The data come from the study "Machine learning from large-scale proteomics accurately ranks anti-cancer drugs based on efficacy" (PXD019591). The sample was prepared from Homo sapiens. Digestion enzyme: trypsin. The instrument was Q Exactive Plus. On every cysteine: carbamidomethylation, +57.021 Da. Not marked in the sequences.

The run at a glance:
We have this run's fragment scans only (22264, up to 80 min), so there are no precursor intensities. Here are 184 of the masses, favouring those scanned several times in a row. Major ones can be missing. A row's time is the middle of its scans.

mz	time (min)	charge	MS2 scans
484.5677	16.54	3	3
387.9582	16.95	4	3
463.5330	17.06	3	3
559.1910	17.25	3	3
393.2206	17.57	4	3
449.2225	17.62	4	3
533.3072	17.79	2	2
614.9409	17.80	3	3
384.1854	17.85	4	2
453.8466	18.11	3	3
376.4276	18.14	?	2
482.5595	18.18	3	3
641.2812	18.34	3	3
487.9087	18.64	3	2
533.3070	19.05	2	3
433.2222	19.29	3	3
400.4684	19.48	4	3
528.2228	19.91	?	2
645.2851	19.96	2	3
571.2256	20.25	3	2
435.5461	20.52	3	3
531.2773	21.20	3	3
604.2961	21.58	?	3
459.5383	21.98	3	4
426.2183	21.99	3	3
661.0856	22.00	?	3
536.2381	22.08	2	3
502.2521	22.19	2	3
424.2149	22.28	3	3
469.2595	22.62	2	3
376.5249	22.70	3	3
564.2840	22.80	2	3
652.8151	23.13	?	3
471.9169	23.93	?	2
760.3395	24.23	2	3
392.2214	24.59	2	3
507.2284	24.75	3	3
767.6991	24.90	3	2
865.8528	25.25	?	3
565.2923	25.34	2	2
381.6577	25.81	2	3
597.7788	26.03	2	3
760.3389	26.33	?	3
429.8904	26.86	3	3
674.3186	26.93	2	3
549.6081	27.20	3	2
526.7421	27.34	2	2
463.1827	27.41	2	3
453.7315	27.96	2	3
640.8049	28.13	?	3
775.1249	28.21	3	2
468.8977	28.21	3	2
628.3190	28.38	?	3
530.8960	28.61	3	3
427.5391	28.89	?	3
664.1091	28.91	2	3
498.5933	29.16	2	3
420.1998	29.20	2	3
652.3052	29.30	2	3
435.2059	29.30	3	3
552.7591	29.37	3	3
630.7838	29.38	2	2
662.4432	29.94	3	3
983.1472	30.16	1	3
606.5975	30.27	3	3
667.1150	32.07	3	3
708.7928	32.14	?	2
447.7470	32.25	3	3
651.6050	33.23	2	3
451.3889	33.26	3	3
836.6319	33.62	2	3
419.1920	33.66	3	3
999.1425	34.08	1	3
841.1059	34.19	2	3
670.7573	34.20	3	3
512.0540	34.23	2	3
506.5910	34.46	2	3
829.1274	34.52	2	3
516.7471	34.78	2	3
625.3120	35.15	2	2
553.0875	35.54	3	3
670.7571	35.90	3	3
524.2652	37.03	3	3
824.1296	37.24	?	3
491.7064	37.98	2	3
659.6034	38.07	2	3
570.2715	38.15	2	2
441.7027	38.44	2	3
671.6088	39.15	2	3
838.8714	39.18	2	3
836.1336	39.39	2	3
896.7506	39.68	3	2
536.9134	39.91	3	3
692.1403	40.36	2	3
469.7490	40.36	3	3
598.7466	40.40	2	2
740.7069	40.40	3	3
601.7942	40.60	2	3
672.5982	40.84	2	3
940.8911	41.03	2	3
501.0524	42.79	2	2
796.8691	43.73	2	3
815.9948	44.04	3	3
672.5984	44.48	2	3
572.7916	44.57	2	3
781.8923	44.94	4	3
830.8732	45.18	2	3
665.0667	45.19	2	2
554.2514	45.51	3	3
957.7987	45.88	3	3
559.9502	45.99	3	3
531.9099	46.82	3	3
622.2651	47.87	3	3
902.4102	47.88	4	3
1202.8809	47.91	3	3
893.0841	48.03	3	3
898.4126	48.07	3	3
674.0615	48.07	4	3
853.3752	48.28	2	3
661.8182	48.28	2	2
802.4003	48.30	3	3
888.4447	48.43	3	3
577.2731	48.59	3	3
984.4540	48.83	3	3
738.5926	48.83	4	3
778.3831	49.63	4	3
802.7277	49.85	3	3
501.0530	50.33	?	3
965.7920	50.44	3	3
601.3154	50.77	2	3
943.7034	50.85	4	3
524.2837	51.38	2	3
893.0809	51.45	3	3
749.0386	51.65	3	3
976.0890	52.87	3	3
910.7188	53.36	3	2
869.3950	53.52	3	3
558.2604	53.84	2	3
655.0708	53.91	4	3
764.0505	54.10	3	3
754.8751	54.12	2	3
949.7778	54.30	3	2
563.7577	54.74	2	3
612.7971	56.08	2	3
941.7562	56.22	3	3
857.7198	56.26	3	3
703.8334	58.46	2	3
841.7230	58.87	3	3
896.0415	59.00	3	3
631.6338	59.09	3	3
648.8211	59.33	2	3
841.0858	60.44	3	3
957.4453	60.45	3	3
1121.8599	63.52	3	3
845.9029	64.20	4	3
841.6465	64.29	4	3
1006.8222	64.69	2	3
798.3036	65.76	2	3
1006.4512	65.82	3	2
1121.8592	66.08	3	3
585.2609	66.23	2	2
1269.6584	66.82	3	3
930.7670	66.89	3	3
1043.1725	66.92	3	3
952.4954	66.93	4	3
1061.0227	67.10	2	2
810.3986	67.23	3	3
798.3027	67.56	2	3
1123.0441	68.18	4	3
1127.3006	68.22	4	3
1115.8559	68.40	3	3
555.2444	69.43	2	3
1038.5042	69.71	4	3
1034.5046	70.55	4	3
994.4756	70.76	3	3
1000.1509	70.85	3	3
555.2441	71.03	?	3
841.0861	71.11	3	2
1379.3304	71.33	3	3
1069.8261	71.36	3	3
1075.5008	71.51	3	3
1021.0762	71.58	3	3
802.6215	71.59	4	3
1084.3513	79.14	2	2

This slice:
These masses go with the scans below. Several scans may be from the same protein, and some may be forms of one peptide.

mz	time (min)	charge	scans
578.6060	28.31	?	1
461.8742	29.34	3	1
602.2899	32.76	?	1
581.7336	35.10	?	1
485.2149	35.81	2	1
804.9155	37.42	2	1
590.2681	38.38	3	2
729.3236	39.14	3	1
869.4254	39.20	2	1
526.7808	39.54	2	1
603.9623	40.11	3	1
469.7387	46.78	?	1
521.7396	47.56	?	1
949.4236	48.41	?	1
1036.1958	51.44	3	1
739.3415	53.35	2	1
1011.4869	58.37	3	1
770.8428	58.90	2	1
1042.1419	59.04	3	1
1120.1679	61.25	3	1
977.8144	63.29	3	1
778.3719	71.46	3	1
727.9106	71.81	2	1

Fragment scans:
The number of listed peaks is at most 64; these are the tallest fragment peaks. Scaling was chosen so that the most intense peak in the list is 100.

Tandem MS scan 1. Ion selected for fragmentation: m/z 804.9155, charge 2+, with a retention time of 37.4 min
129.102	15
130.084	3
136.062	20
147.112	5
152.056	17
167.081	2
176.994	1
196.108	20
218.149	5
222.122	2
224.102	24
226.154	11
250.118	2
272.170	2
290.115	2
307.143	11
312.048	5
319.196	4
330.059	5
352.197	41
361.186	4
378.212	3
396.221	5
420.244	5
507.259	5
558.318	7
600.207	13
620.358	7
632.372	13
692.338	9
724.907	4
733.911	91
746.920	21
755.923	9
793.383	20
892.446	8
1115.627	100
Proposed peptides: {"TS[Phospho]PKPAVVETVTTAK": "70%", "T[Phospho]SPKPAVVETVTTAK": "20%"}
Localization is not certain.
Explained peaks for the leading candidate: {"129.102": "y1-H2O", "130.084": "y1-NH3", "147.112": "y1", "218.149": "y2", "319.196": "y3", "396.221": "b4-H3PO4", "420.244": "y4", "558.318": "y11²⁺", "620.358": "y6", "755.923": "p-H3PO4²⁺", "1115.627": "y11"}

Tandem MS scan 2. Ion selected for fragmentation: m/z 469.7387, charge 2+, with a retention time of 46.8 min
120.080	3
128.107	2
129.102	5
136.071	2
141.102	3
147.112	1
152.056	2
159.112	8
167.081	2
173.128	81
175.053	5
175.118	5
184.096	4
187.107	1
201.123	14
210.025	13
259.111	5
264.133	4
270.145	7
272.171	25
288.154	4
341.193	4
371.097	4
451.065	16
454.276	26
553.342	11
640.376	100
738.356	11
Proposed peptides: {"SLSVLS[Phospho]PR": "99%"}
Explained peaks: {"159.112": "int. SV-CO", "173.128": "a2", "175.118": "y1", "187.107": "int. SV", "201.123": "b2", "270.145": "b3-H2O", "272.171": "y2", "288.154": "b3", "341.193": "y3-H3PO4", "454.276": "y4-H3PO4", "553.342": "y5-H3PO4", "640.376": "y6-H3PO4", "738.356": "y6"}

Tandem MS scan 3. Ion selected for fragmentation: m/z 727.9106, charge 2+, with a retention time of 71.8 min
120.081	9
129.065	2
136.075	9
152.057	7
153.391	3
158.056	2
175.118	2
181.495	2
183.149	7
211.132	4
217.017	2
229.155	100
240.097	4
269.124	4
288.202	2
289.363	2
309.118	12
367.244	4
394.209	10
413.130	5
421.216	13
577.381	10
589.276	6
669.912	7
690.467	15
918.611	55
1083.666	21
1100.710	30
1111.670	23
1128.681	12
Proposed peptides: no reliable match

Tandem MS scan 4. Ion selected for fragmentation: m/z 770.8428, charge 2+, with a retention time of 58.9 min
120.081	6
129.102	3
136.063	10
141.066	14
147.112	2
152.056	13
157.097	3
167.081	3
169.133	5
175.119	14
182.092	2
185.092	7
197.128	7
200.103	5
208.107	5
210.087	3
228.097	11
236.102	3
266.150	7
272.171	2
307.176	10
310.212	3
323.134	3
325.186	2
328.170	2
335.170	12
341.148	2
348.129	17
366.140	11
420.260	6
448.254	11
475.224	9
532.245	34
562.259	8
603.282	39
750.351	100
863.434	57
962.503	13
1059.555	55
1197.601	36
Proposed peptides: none found

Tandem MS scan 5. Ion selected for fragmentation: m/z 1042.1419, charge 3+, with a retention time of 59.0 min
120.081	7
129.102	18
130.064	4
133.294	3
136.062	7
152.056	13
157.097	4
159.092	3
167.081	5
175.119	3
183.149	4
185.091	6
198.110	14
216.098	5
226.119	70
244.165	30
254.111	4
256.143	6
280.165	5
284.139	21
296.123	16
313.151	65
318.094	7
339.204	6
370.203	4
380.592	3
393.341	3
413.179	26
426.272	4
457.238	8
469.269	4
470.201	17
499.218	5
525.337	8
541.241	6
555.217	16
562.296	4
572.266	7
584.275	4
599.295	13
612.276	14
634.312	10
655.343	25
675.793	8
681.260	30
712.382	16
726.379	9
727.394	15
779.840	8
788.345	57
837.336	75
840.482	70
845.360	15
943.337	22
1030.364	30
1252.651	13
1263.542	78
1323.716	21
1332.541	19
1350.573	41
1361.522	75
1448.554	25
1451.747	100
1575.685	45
Proposed peptides: {"KPSLVSDLPWEGAAPQSPSFSGSEDSGS[Phospho]PK": "85%", "KPSLVSDLPWEGAAPQSPSFSGSEDS[Phospho]GSPK": "15%"}
Localization is not certain.
Explained peaks for the leading candidate: {"120.081": "imm F", "129.102": "y1-H2O", "157.097": "b3²⁺", "159.092": "imm W", "167.081": "int. PS-H2O", "185.091": "int. PS", "216.098": "int. QS", "226.119": "int. PQ", "244.165": "y2", "256.143": "int. PW-CO", "284.139": "int. PW", "313.151": "int. PQS", "370.203": "y4-H3PO4", "413.179": "int. PWE", "426.272": "b4", "457.238": "y5-H3PO4", "469.269": "b9²⁺", "470.201": "int. PWEG", "525.337": "b5", "541.241": "int. PWEGA", "555.217": "y5", "572.266": "y6-H3PO4", "612.276": "int. PWEGAA", "655.343": "b12²⁺", "675.793": "y14-H3PO4²⁺", "681.260": "y13²⁺", "726.379": "b14²⁺", "727.394": "b7", "788.345": "y8-H3PO4", "837.336": "y16²⁺", "840.482": "b8", "845.360": "y9-H3PO4", "943.337": "y9", "1030.364": "y10", "1252.651": "b11", "1263.542": "y13-H3PO4", "1350.573": "y14-H3PO4", "1361.522": "y13", "1448.554": "y14", "1451.747": "b14", "1575.685": "y16-H3PO4"}

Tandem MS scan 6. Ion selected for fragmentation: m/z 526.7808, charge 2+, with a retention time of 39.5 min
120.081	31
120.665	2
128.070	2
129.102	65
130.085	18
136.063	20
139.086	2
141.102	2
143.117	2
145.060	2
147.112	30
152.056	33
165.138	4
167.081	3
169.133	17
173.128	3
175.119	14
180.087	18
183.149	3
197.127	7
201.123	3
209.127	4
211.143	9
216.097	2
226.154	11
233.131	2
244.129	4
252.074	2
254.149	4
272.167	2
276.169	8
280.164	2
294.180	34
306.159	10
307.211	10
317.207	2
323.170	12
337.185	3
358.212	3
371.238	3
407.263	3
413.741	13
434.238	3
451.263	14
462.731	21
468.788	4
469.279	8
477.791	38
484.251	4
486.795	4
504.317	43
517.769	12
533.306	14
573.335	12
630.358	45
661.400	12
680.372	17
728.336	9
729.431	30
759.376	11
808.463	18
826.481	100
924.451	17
Proposed peptides: {"KPVGS[Phospho]PLFK": "99%"}
Explained peaks: {"120.081": "imm F", "129.102": "y1-H2O", "130.085": "y1-NH3", "147.112": "y1", "169.133": "int. PV-CO", "183.149": "int. PL-CO", "197.127": "int. PV", "209.127": "b2-NH3", "211.143": "int. PL", "226.154": "b2", "254.149": "int. PVG", "276.169": "y2-H2O", "294.180": "y2", "307.211": "b3-H2O", "358.212": "int. PLF", "407.263": "y3", "413.741": "y8-H3PO4²⁺", "451.263": "b5-H3PO4", "462.731": "y8²⁺", "477.791": "p-H3PO4²⁺", "504.317": "y4", "517.769": "p-H2O²⁺", "573.335": "y5-H3PO4", "630.358": "y6-H3PO4", "661.400": "b7-H3PO4", "728.336": "y6", "729.431": "y7-H3PO4", "759.376": "b7", "808.463": "b8-H3PO4", "826.481": "y8-H3PO4", "924.451": "y8"}

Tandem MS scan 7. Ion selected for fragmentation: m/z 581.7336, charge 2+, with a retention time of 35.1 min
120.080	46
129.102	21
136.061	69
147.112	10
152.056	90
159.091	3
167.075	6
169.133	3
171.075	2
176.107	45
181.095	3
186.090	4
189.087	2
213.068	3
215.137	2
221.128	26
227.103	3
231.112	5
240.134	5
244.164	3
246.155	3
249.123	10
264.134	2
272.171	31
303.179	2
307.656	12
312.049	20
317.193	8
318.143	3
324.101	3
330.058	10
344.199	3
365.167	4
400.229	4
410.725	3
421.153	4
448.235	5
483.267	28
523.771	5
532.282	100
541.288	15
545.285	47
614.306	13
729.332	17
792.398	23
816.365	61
Proposed peptides: {"FTSDS[Phospho]PMAAR": "99%"}
Explained peaks: {"120.080": "imm F", "221.128": "a2", "231.112": "b2-H2O", "246.155": "y2", "249.123": "b2", "307.656": "y6-H3PO4²⁺", "317.193": "y3", "318.143": "b3-H2O", "365.167": "y7-H3PO4²⁺", "448.235": "y4", "545.285": "y5", "614.306": "y6-H3PO4", "729.332": "y7-H3PO4", "816.365": "y8-H3PO4"}

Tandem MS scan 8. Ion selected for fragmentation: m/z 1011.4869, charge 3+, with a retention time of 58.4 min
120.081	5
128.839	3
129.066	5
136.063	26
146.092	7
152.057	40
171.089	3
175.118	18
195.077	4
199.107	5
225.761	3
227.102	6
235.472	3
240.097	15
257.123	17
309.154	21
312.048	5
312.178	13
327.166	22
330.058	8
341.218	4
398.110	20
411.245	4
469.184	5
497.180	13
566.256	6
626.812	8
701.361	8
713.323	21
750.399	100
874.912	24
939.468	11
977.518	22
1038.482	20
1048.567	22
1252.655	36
Proposed peptides: {"QQPTQFINPETPGY[Phospho]VGFANLPNQVHR": "60%", "QQPTQFINPET[Phospho]PGYVGFANLPNQVHR": "30%"}
Localization is not certain.
Explained peaks for the leading candidate: {"120.081": "imm F", "175.118": "y1", "199.107": "int. PT", "227.102": "int. PE", "240.097": "b2-NH3", "257.123": "b2", "309.154": "int. QPT-H2O", "312.178": "y2", "327.166": "int. QPT", "398.110": "int. PGY[Phospho]", "411.245": "y3", "497.180": "int. PGY[Phospho]V", "566.256": "b5-NH3", "701.361": "int. PTQFIN", "713.323": "b6-NH3", "750.399": "y6", "874.912": "y15²⁺", "939.468": "b8-H2O", "977.518": "y8", "1038.482": "y18²⁺", "1048.567": "y9", "1252.655": "y11"}

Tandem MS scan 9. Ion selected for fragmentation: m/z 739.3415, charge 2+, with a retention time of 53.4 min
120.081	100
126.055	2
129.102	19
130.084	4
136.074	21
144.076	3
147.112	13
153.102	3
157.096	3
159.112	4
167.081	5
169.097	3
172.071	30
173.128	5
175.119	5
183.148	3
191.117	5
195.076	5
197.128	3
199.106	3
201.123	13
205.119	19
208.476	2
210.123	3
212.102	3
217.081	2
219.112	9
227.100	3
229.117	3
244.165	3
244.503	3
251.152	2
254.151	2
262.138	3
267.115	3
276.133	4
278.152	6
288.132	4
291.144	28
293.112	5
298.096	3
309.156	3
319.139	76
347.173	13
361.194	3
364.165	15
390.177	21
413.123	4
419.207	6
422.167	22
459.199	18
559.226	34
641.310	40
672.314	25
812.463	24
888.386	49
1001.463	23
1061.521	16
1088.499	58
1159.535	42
Proposed peptides: {"[Carbamyl]-GAFASLSELHCDK": "85%"}
Explained peaks: {"120.081": "imm F", "129.102": "y1-H2O", "130.084": "y1-NH3", "144.076": "a2", "147.112": "y1", "172.071": "b2", "173.128": "int. SL-CO", "191.117": "int. AF-CO", "201.123": "int. SL", "217.081": "int. SE", "219.112": "int. AF", "262.138": "y2", "291.144": "a3", "298.096": "int. HC", "319.139": "b3", "390.177": "b4", "413.123": "int. HCD", "422.167": "y3", "459.199": "b5-H2O", "559.226": "y4", "672.314": "y5", "888.386": "y7", "1001.463": "y8", "1088.499": "y9", "1159.535": "y10"}

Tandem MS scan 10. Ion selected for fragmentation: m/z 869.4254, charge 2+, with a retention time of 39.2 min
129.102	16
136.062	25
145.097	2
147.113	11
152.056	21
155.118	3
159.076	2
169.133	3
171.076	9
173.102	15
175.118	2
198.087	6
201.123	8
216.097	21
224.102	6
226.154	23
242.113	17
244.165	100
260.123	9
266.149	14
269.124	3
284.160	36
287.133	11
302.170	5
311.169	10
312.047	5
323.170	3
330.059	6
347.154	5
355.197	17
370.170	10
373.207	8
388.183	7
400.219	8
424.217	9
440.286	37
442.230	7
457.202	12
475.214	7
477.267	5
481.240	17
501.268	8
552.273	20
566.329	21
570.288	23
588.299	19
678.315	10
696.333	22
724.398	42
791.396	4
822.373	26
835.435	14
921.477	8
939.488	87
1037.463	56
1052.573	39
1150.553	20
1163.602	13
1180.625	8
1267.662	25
Proposed peptides: no peptide assigned

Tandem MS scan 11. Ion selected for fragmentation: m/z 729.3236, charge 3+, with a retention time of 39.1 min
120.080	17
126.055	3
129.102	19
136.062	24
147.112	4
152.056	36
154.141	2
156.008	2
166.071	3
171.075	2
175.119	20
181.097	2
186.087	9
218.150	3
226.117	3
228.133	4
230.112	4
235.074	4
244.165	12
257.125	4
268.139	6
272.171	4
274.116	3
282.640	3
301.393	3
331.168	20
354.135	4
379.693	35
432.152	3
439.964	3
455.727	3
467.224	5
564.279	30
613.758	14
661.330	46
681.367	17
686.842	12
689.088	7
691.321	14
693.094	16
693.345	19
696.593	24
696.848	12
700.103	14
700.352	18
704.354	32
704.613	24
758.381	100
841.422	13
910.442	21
Proposed peptides: {"LSM[Oxidation]SQGAVANANST[Phospho]PPPYER": "80%", "LSM[Oxidation]SQGAVANANS[Phospho]TPPPYER": "10%"}
Localization is not certain.
Explained peaks for the leading candidate: {"175.119": "y1", "186.087": "int. QG", "228.133": "int. GAV", "235.074": "int. SM[Oxidation]", "257.125": "int. QGA", "282.640": "y4²⁺", "331.168": "y5²⁺", "379.693": "y6²⁺", "467.224": "y3", "564.279": "y4", "661.330": "y5", "758.381": "y6", "841.422": "y7-H3PO4"}

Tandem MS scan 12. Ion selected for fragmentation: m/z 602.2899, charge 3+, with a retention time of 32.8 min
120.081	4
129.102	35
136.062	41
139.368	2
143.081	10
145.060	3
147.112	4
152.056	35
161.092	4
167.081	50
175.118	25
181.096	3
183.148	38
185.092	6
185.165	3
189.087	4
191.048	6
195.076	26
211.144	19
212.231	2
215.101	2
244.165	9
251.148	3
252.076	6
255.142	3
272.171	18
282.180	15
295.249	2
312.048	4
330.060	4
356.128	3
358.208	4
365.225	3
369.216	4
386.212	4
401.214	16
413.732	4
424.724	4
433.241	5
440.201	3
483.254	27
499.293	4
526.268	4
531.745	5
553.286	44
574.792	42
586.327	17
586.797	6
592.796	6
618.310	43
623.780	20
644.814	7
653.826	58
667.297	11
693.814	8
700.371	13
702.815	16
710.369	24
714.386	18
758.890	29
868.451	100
Proposed peptides: {"KLMHSNS[Phospho]LNNSNIPR": "55%", "KLMHS[Phospho]NSLNNSNIPR": "35%"}
Localization is not certain.
Explained peaks for the leading candidate: {"175.118": "y1", "255.142": "y2-NH3", "272.171": "y2", "499.293": "y4", "586.327": "y5", "700.371": "y6"}

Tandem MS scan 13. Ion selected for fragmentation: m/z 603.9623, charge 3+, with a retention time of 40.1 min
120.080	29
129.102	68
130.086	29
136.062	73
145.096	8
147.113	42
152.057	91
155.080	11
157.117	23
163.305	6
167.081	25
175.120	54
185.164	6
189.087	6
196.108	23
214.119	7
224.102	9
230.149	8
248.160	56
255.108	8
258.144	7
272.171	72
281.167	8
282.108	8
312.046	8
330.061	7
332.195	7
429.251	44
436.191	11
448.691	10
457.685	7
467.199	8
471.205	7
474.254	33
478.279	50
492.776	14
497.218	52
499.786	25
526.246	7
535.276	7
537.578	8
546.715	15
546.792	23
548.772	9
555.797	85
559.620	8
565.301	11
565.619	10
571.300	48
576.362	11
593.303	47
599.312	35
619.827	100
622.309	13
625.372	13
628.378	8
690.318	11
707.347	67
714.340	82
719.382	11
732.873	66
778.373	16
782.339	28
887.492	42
Proposed peptides: {"DRVLDDVSIRS[Phospho]PETK": "75%", "DRVLDDVS[Phospho]IRSPETK": "15%"}
Localization is not certain.
Explained peaks for the leading candidate: {"129.102": "y1-H2O", "130.086": "y1-NH3", "147.113": "y1", "230.149": "y2-H2O", "248.160": "y2", "255.108": "b2-NH3", "474.254": "y4", "499.786": "y9-H3PO4²⁺", "548.772": "y9²⁺", "565.619": "y14³⁺", "571.300": "p-H3PO4³⁺", "599.312": "b5", "619.827": "b11-H3PO4²⁺", "714.340": "b6", "732.873": "b13-H3PO4²⁺"}

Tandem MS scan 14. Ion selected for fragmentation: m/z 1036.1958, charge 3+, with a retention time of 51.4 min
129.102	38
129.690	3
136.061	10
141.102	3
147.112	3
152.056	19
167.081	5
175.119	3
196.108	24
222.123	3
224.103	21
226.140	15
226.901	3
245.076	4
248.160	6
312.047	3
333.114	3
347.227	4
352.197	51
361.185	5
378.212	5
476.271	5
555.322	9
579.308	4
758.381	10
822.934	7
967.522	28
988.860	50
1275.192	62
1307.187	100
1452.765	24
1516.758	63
Proposed peptides: {"TS[Phospho]PKPAVVETVTTAKPQQIQALM[Oxidation]DEVTK": "70%", "T[Phospho]SPKPAVVETVTTAKPQQIQALM[Oxidation]DEVTK": "20%"}
Localization is not certain.
Explained peaks for the leading candidate: {"129.102": "y1-H2O", "147.112": "y1", "248.160": "y2", "347.227": "y3", "476.271": "y4", "822.934": "y14²⁺", "1275.192": "y24-CH4SO²⁺", "1307.187": "y24²⁺", "1452.765": "y13-CH4SO", "1516.758": "y13"}

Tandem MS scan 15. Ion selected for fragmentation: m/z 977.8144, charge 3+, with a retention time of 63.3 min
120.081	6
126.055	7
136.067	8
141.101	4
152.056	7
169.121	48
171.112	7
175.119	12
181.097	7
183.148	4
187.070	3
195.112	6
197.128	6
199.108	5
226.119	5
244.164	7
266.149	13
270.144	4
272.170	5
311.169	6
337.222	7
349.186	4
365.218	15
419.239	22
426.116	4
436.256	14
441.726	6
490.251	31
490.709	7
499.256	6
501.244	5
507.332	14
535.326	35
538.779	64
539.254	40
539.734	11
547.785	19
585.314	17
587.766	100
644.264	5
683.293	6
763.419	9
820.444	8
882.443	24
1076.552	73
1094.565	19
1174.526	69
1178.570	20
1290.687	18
Proposed peptides: {"VPPLQPM[Oxidation]GPTCPTPAPVPPPEAPS[Phospho]PFR with an M+1 precursor": "25%", "VPPLQPMGPTCP[Oxidation]TPAPVPPPEAPS[Phospho]PFR with an M+1 precursor": "20%", "VPPLQPMGPTCPTP[Oxidation]APVPPPEAPS[Phospho]PFR with an M+1 precursor": "20%", "VPPLQPMGPTCPTPAP[Oxidation]VPPPEAPS[Phospho]PFR with an M+1 precursor": "20%"}
Localization is not certain.
Explained peaks for the leading candidate: {"120.081": "imm F", "171.112": "int. PT-CO", "175.119": "y1", "181.097": "int. PT-H2O", "195.112": "int. PP", "197.128": "b2", "199.108": "int. PT", "226.119": "int. QP", "266.149": "int. PAP", "270.144": "int. TPA", "365.218": "int. PAPV", "419.239": "y3", "436.256": "int. PPLQ", "441.726": "y8-H3PO4²⁺", "490.251": "y9-H3PO4²⁺", "490.709": "y8²⁺", "535.326": "b5", "538.779": "y10-H3PO4²⁺", "585.314": "y5-H3PO4", "587.766": "y10²⁺", "683.293": "y5", "882.443": "y8-H3PO4", "1076.552": "y10-H3PO4", "1174.526": "y10"}

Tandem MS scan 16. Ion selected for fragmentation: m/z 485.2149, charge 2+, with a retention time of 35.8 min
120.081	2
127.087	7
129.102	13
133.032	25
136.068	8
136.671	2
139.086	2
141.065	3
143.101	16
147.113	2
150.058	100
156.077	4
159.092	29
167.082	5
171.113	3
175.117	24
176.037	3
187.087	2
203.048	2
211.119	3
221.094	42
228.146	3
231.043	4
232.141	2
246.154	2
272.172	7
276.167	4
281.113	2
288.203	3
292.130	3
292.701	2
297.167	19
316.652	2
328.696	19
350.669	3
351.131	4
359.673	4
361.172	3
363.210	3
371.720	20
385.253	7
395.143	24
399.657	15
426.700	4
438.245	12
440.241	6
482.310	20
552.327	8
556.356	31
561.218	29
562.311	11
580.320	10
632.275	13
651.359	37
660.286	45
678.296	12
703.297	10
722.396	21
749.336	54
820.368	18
Proposed peptides: {"ARS[Phospho]PSVAAM": "99%"}
Explained peaks: {"150.058": "y1", "171.113": "int. VA", "211.119": "b2-NH3", "221.094": "y2", "228.146": "b2", "281.113": "b5-H2O²⁺", "292.130": "y3", "297.167": "b3-H3PO4", "395.143": "b3", "561.218": "b5-H2O", "580.320": "b6-H3PO4", "651.359": "b7-H3PO4", "660.286": "b6-H2O", "678.296": "b6", "722.396": "b8-H3PO4", "749.336": "b7", "820.368": "b8"}

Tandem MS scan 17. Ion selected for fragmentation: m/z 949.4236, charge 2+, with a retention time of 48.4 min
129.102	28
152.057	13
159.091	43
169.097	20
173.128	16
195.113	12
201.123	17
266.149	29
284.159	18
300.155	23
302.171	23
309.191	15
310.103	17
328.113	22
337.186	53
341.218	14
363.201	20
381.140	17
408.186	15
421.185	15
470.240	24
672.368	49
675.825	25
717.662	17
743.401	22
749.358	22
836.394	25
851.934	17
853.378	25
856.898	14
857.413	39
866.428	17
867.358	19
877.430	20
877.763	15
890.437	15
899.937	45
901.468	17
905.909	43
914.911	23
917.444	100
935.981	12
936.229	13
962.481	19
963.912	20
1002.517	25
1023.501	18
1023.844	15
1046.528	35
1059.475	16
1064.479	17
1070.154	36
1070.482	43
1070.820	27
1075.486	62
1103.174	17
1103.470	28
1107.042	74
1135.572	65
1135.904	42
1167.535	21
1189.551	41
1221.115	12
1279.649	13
Proposed peptides: {"KDIFGDM[Oxidation]GDSGGPLACNK": "60%"}
Explained peaks: {"129.102": "y1-H2O", "421.185": "y3", "867.358": "b17-H2O²⁺", "1075.486": "y11"}

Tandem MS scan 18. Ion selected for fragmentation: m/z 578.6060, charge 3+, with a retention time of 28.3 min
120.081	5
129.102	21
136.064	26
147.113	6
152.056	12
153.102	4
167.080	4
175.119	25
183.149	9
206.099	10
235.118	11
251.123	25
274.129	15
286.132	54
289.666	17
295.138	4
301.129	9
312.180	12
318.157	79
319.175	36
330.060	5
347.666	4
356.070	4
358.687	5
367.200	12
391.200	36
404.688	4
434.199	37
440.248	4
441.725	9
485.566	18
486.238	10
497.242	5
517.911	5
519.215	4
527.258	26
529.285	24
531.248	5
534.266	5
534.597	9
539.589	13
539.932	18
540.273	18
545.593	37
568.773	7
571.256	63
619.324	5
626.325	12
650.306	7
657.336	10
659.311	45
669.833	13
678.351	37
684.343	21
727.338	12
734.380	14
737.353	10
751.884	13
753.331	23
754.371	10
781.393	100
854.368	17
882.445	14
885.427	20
Proposed peptides: {"QSKLS[Phospho]PQMQVHQDK": "90%"}
Explained peaks: {"129.102": "y1-H2O", "147.113": "y1", "312.180": "b6-H3PO4²⁺", "440.248": "b4-NH3", "441.725": "b8-H3PO4²⁺", "527.258": "y4", "626.325": "y5", "737.353": "y6-NH3", "882.445": "b8-H3PO4", "885.427": "y7"}

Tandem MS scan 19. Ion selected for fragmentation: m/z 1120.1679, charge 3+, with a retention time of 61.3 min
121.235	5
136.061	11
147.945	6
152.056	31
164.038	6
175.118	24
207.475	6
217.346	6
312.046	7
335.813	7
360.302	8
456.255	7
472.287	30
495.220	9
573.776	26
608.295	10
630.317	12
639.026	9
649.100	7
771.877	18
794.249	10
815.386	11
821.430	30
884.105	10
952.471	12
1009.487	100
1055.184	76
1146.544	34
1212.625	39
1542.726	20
Proposed peptides: {"S[Phospho]GSTESLNPRPQTTIS[Phospho]PADLHGMWYPTVR": "10%", "SGS[Phospho]TESLNPRPQTTIS[Phospho]PADLHGMWYPTVR": "10%", "SGSTES[Phospho]LNPRPQTTIS[Phospho]PADLHGMWYPTVR": "10%", "SGS[Phospho]TES[Phospho]LNPRPQTTISPADLHGMWYPTVR": "5%"}
Localization is not certain.
Explained peaks for the leading candidate: {"175.118": "y1", "472.287": "y4", "573.776": "y9²⁺", "630.317": "y10²⁺", "771.877": "y13²⁺", "821.430": "y6", "952.471": "y7", "1009.487": "y8", "1146.544": "y9"}

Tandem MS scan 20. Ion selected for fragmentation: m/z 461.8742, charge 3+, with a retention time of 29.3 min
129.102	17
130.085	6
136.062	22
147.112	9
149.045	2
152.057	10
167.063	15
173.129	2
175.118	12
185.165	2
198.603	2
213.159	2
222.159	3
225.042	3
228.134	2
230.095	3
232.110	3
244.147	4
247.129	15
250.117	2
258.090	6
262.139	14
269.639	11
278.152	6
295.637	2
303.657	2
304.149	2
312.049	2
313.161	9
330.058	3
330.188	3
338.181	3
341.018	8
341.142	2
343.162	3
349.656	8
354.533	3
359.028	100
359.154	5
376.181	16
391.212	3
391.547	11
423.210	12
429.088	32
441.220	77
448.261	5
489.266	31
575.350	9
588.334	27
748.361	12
Proposed peptides: {"SRS[Phospho]QPCVLNDK": "65%", "S[Phospho]RSQPCVLNDK": "30%"}
Localization is not certain.
Explained peaks for the leading candidate: {"129.102": "y1-H2O", "130.085": "y1-NH3", "147.112": "y1", "185.165": "int. VL-CO", "213.159": "int. VL", "228.134": "int. LN", "230.095": "int. PC-CO", "258.090": "int. PC", "262.139": "y2", "269.639": "b5-H3PO4²⁺", "313.161": "b3-H3PO4", "343.162": "int. LND", "349.656": "b6-H3PO4²⁺", "359.154": "y3-NH3", "376.181": "y3", "423.210": "y7²⁺", "441.220": "b4-H3PO4", "489.266": "y4", "588.334": "y5", "748.361": "y6"}

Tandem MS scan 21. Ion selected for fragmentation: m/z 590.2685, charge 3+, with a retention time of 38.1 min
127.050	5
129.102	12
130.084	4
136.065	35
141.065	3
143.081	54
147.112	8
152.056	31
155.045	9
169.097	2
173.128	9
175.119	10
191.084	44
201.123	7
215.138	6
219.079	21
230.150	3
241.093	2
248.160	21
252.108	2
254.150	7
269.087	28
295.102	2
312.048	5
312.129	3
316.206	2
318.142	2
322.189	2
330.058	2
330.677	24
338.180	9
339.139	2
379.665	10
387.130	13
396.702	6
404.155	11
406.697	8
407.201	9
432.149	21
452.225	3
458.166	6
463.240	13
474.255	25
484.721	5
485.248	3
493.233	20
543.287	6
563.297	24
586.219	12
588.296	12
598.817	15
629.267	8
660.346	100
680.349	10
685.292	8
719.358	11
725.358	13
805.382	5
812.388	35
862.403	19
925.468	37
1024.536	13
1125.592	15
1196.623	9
Proposed peptides: {"AS[Phospho]GNYATVISHNPETK": "99%"}
Explained peaks: {"129.102": "y1-H2O", "130.084": "y1-NH3", "141.065": "b2-H3PO4", "147.112": "y1", "230.150": "y2-H2O", "248.160": "y2", "312.129": "b4-H3PO4", "338.180": "int. ISH", "339.139": "int. SHN", "406.697": "y7²⁺", "452.225": "int. ISHN", "463.240": "y8²⁺", "474.255": "y4", "563.297": "y10²⁺", "588.296": "y5", "598.817": "y11²⁺", "680.349": "y12²⁺", "725.358": "y6", "812.388": "y7", "925.468": "y8", "1024.536": "y9", "1125.592": "y10", "1196.623": "y11"}

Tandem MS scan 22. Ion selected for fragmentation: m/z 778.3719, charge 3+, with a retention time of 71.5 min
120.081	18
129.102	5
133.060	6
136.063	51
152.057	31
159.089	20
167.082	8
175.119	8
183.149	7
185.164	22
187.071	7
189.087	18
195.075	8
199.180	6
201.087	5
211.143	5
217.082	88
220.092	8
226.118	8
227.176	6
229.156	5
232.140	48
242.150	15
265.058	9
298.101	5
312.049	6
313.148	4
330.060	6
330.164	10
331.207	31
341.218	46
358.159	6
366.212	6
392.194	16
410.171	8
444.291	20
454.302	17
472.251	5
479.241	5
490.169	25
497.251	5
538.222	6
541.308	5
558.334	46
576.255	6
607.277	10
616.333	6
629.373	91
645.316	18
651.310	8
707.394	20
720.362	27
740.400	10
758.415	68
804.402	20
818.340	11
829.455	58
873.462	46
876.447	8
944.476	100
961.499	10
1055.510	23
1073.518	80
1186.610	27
Proposed peptides: {"SEIPS[Phospho]PQSQLLEDAEANLVGR": "80%", "SEIPSPQS[Phospho]QLLEDAEANLVGR": "15%"}
Localization is not certain.
Explained peaks for the leading candidate: {"175.119": "y1", "183.149": "int. IP-CO", "187.071": "int. DA", "189.087": "a2", "199.180": "int. LL-CO", "201.087": "int. AE", "211.143": "int. IP", "217.082": "b2", "226.118": "int. PQ", "227.176": "int. LL", "232.140": "y2", "242.150": "int. QL", "265.058": "int. PS[Phospho]", "313.148": "int. PQS", "330.164": "b3", "331.207": "y3", "358.159": "int. LED", "444.291": "y4", "490.169": "int. PS[Phospho]PQ", "541.308": "y5-NH3", "558.334": "y5", "629.373": "y6", "740.400": "y7-H2O", "758.415": "y7", "829.455": "y8", "944.476": "y9", "1055.510": "y10-H2O", "1073.518": "y10", "1186.610": "y11"}

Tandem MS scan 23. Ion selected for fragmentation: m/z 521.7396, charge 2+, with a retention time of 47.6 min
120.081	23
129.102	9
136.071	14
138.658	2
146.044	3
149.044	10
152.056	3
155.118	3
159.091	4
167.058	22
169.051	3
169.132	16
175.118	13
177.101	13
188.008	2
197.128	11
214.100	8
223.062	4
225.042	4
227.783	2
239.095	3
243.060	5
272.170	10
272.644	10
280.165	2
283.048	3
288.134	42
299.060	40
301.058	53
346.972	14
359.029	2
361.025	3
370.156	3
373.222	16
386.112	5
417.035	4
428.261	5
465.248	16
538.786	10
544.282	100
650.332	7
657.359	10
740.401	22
Proposed peptides: {"GFT[Phospho]LPSNAR": "95%"}
Explained peaks: {"120.081": "imm F", "175.118": "y1", "177.101": "a2", "272.644": "y5²⁺", "288.134": "b3-H3PO4", "386.112": "b3", "544.282": "y5", "657.359": "y6", "740.401": "y7-H3PO4"}

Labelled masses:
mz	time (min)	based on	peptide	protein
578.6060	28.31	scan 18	QSKLS[Phospho]PQMQVHQDK	BPTF
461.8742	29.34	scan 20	SRS[Phospho]QPCVLNDK (site uncertain)	FAM53B
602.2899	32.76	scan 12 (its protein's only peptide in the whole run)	KLMHSNS[Phospho]LNNSNIPR (site uncertain)	PDE4A (rests on one peptide)
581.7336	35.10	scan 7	FTSDS[Phospho]PMAAR	SMTN
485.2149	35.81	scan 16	ARS[Phospho]PSVAAM	MPST
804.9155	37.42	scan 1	TS[Phospho]PKPAVVETVTTAK (site uncertain)	MARS1
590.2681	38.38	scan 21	AS[Phospho]GNYATVISHNPETK	RPL8
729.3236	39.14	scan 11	LSM[Oxidation]SQGAVANANST[Phospho]PPPYER (site uncertain)	RBM14
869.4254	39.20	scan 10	unknown	-
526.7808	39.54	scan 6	KPVGS[Phospho]PLFK	PHF3
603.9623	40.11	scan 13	DRVLDDVSIRS[Phospho]PETK (site uncertain)	BPTF
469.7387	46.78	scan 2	SLSVLS[Phospho]PR	SMTN
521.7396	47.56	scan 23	GFT[Phospho]LPSNAR	CEP131
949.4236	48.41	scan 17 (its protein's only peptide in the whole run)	KDIFGDM[Oxidation]GDSGGPLACNK (uncertain)	PRSS21, if the peptide is right (rests on one peptide)
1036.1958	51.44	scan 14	TS[Phospho]PKPAVVETVTTAKPQQIQALM[Oxidation]DEVTK (site uncertain)	MARS1
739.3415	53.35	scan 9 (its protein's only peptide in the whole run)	[Carbamyl]-GAFASLSELHCDK	Hemoglobin fetal subunit beta (P02081) of Bos taurus (or a close relative), a contaminant (rests on one peptide)
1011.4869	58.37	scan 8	QQPTQFINPETPGY[Phospho]VGFANLPNQVHR (site uncertain)	SEPTIN2
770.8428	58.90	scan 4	unknown	-
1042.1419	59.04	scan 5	KPSLVSDLPWEGAAPQSPSFSGSEDSGS[Phospho]PK (site uncertain)	SNTB2
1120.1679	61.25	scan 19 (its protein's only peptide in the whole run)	S[Phospho]GSTESLNPRPQTTIS[Phospho]PADLHGMWYPTVR (only a guess)	COG3, if the peptide is right (rests on one peptide)
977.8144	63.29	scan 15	VPPLQPM[Oxidation]GPTCPTPAPVPPPEAPS[Phospho]PFR with an M+1 precursor (site uncertain)	PELP1
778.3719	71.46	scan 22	SEIPS[Phospho]PQSQLLEDAEANLVGR (site uncertain)	PPP1R9A
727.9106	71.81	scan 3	unknown	-

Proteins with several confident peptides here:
- Scans 1 and 14: 2 peptides of Methionine--tRNA ligase, cytoplasmic (MARS1, P56192). These scans cover residues 824-851 of its 900 residues.
- Scans 2 and 7: 2 peptides of Smoothelin (SMTN, P53814). These scans cover residues 299-306 and 337-346 of its 917 residues.
- Scans 13 and 18: 2 peptides of Nucleosome-remodeling factor subunit BPTF (BPTF, Q12830). These scans cover residues 1290-1304 and 2366-2379 of its 3046 residues.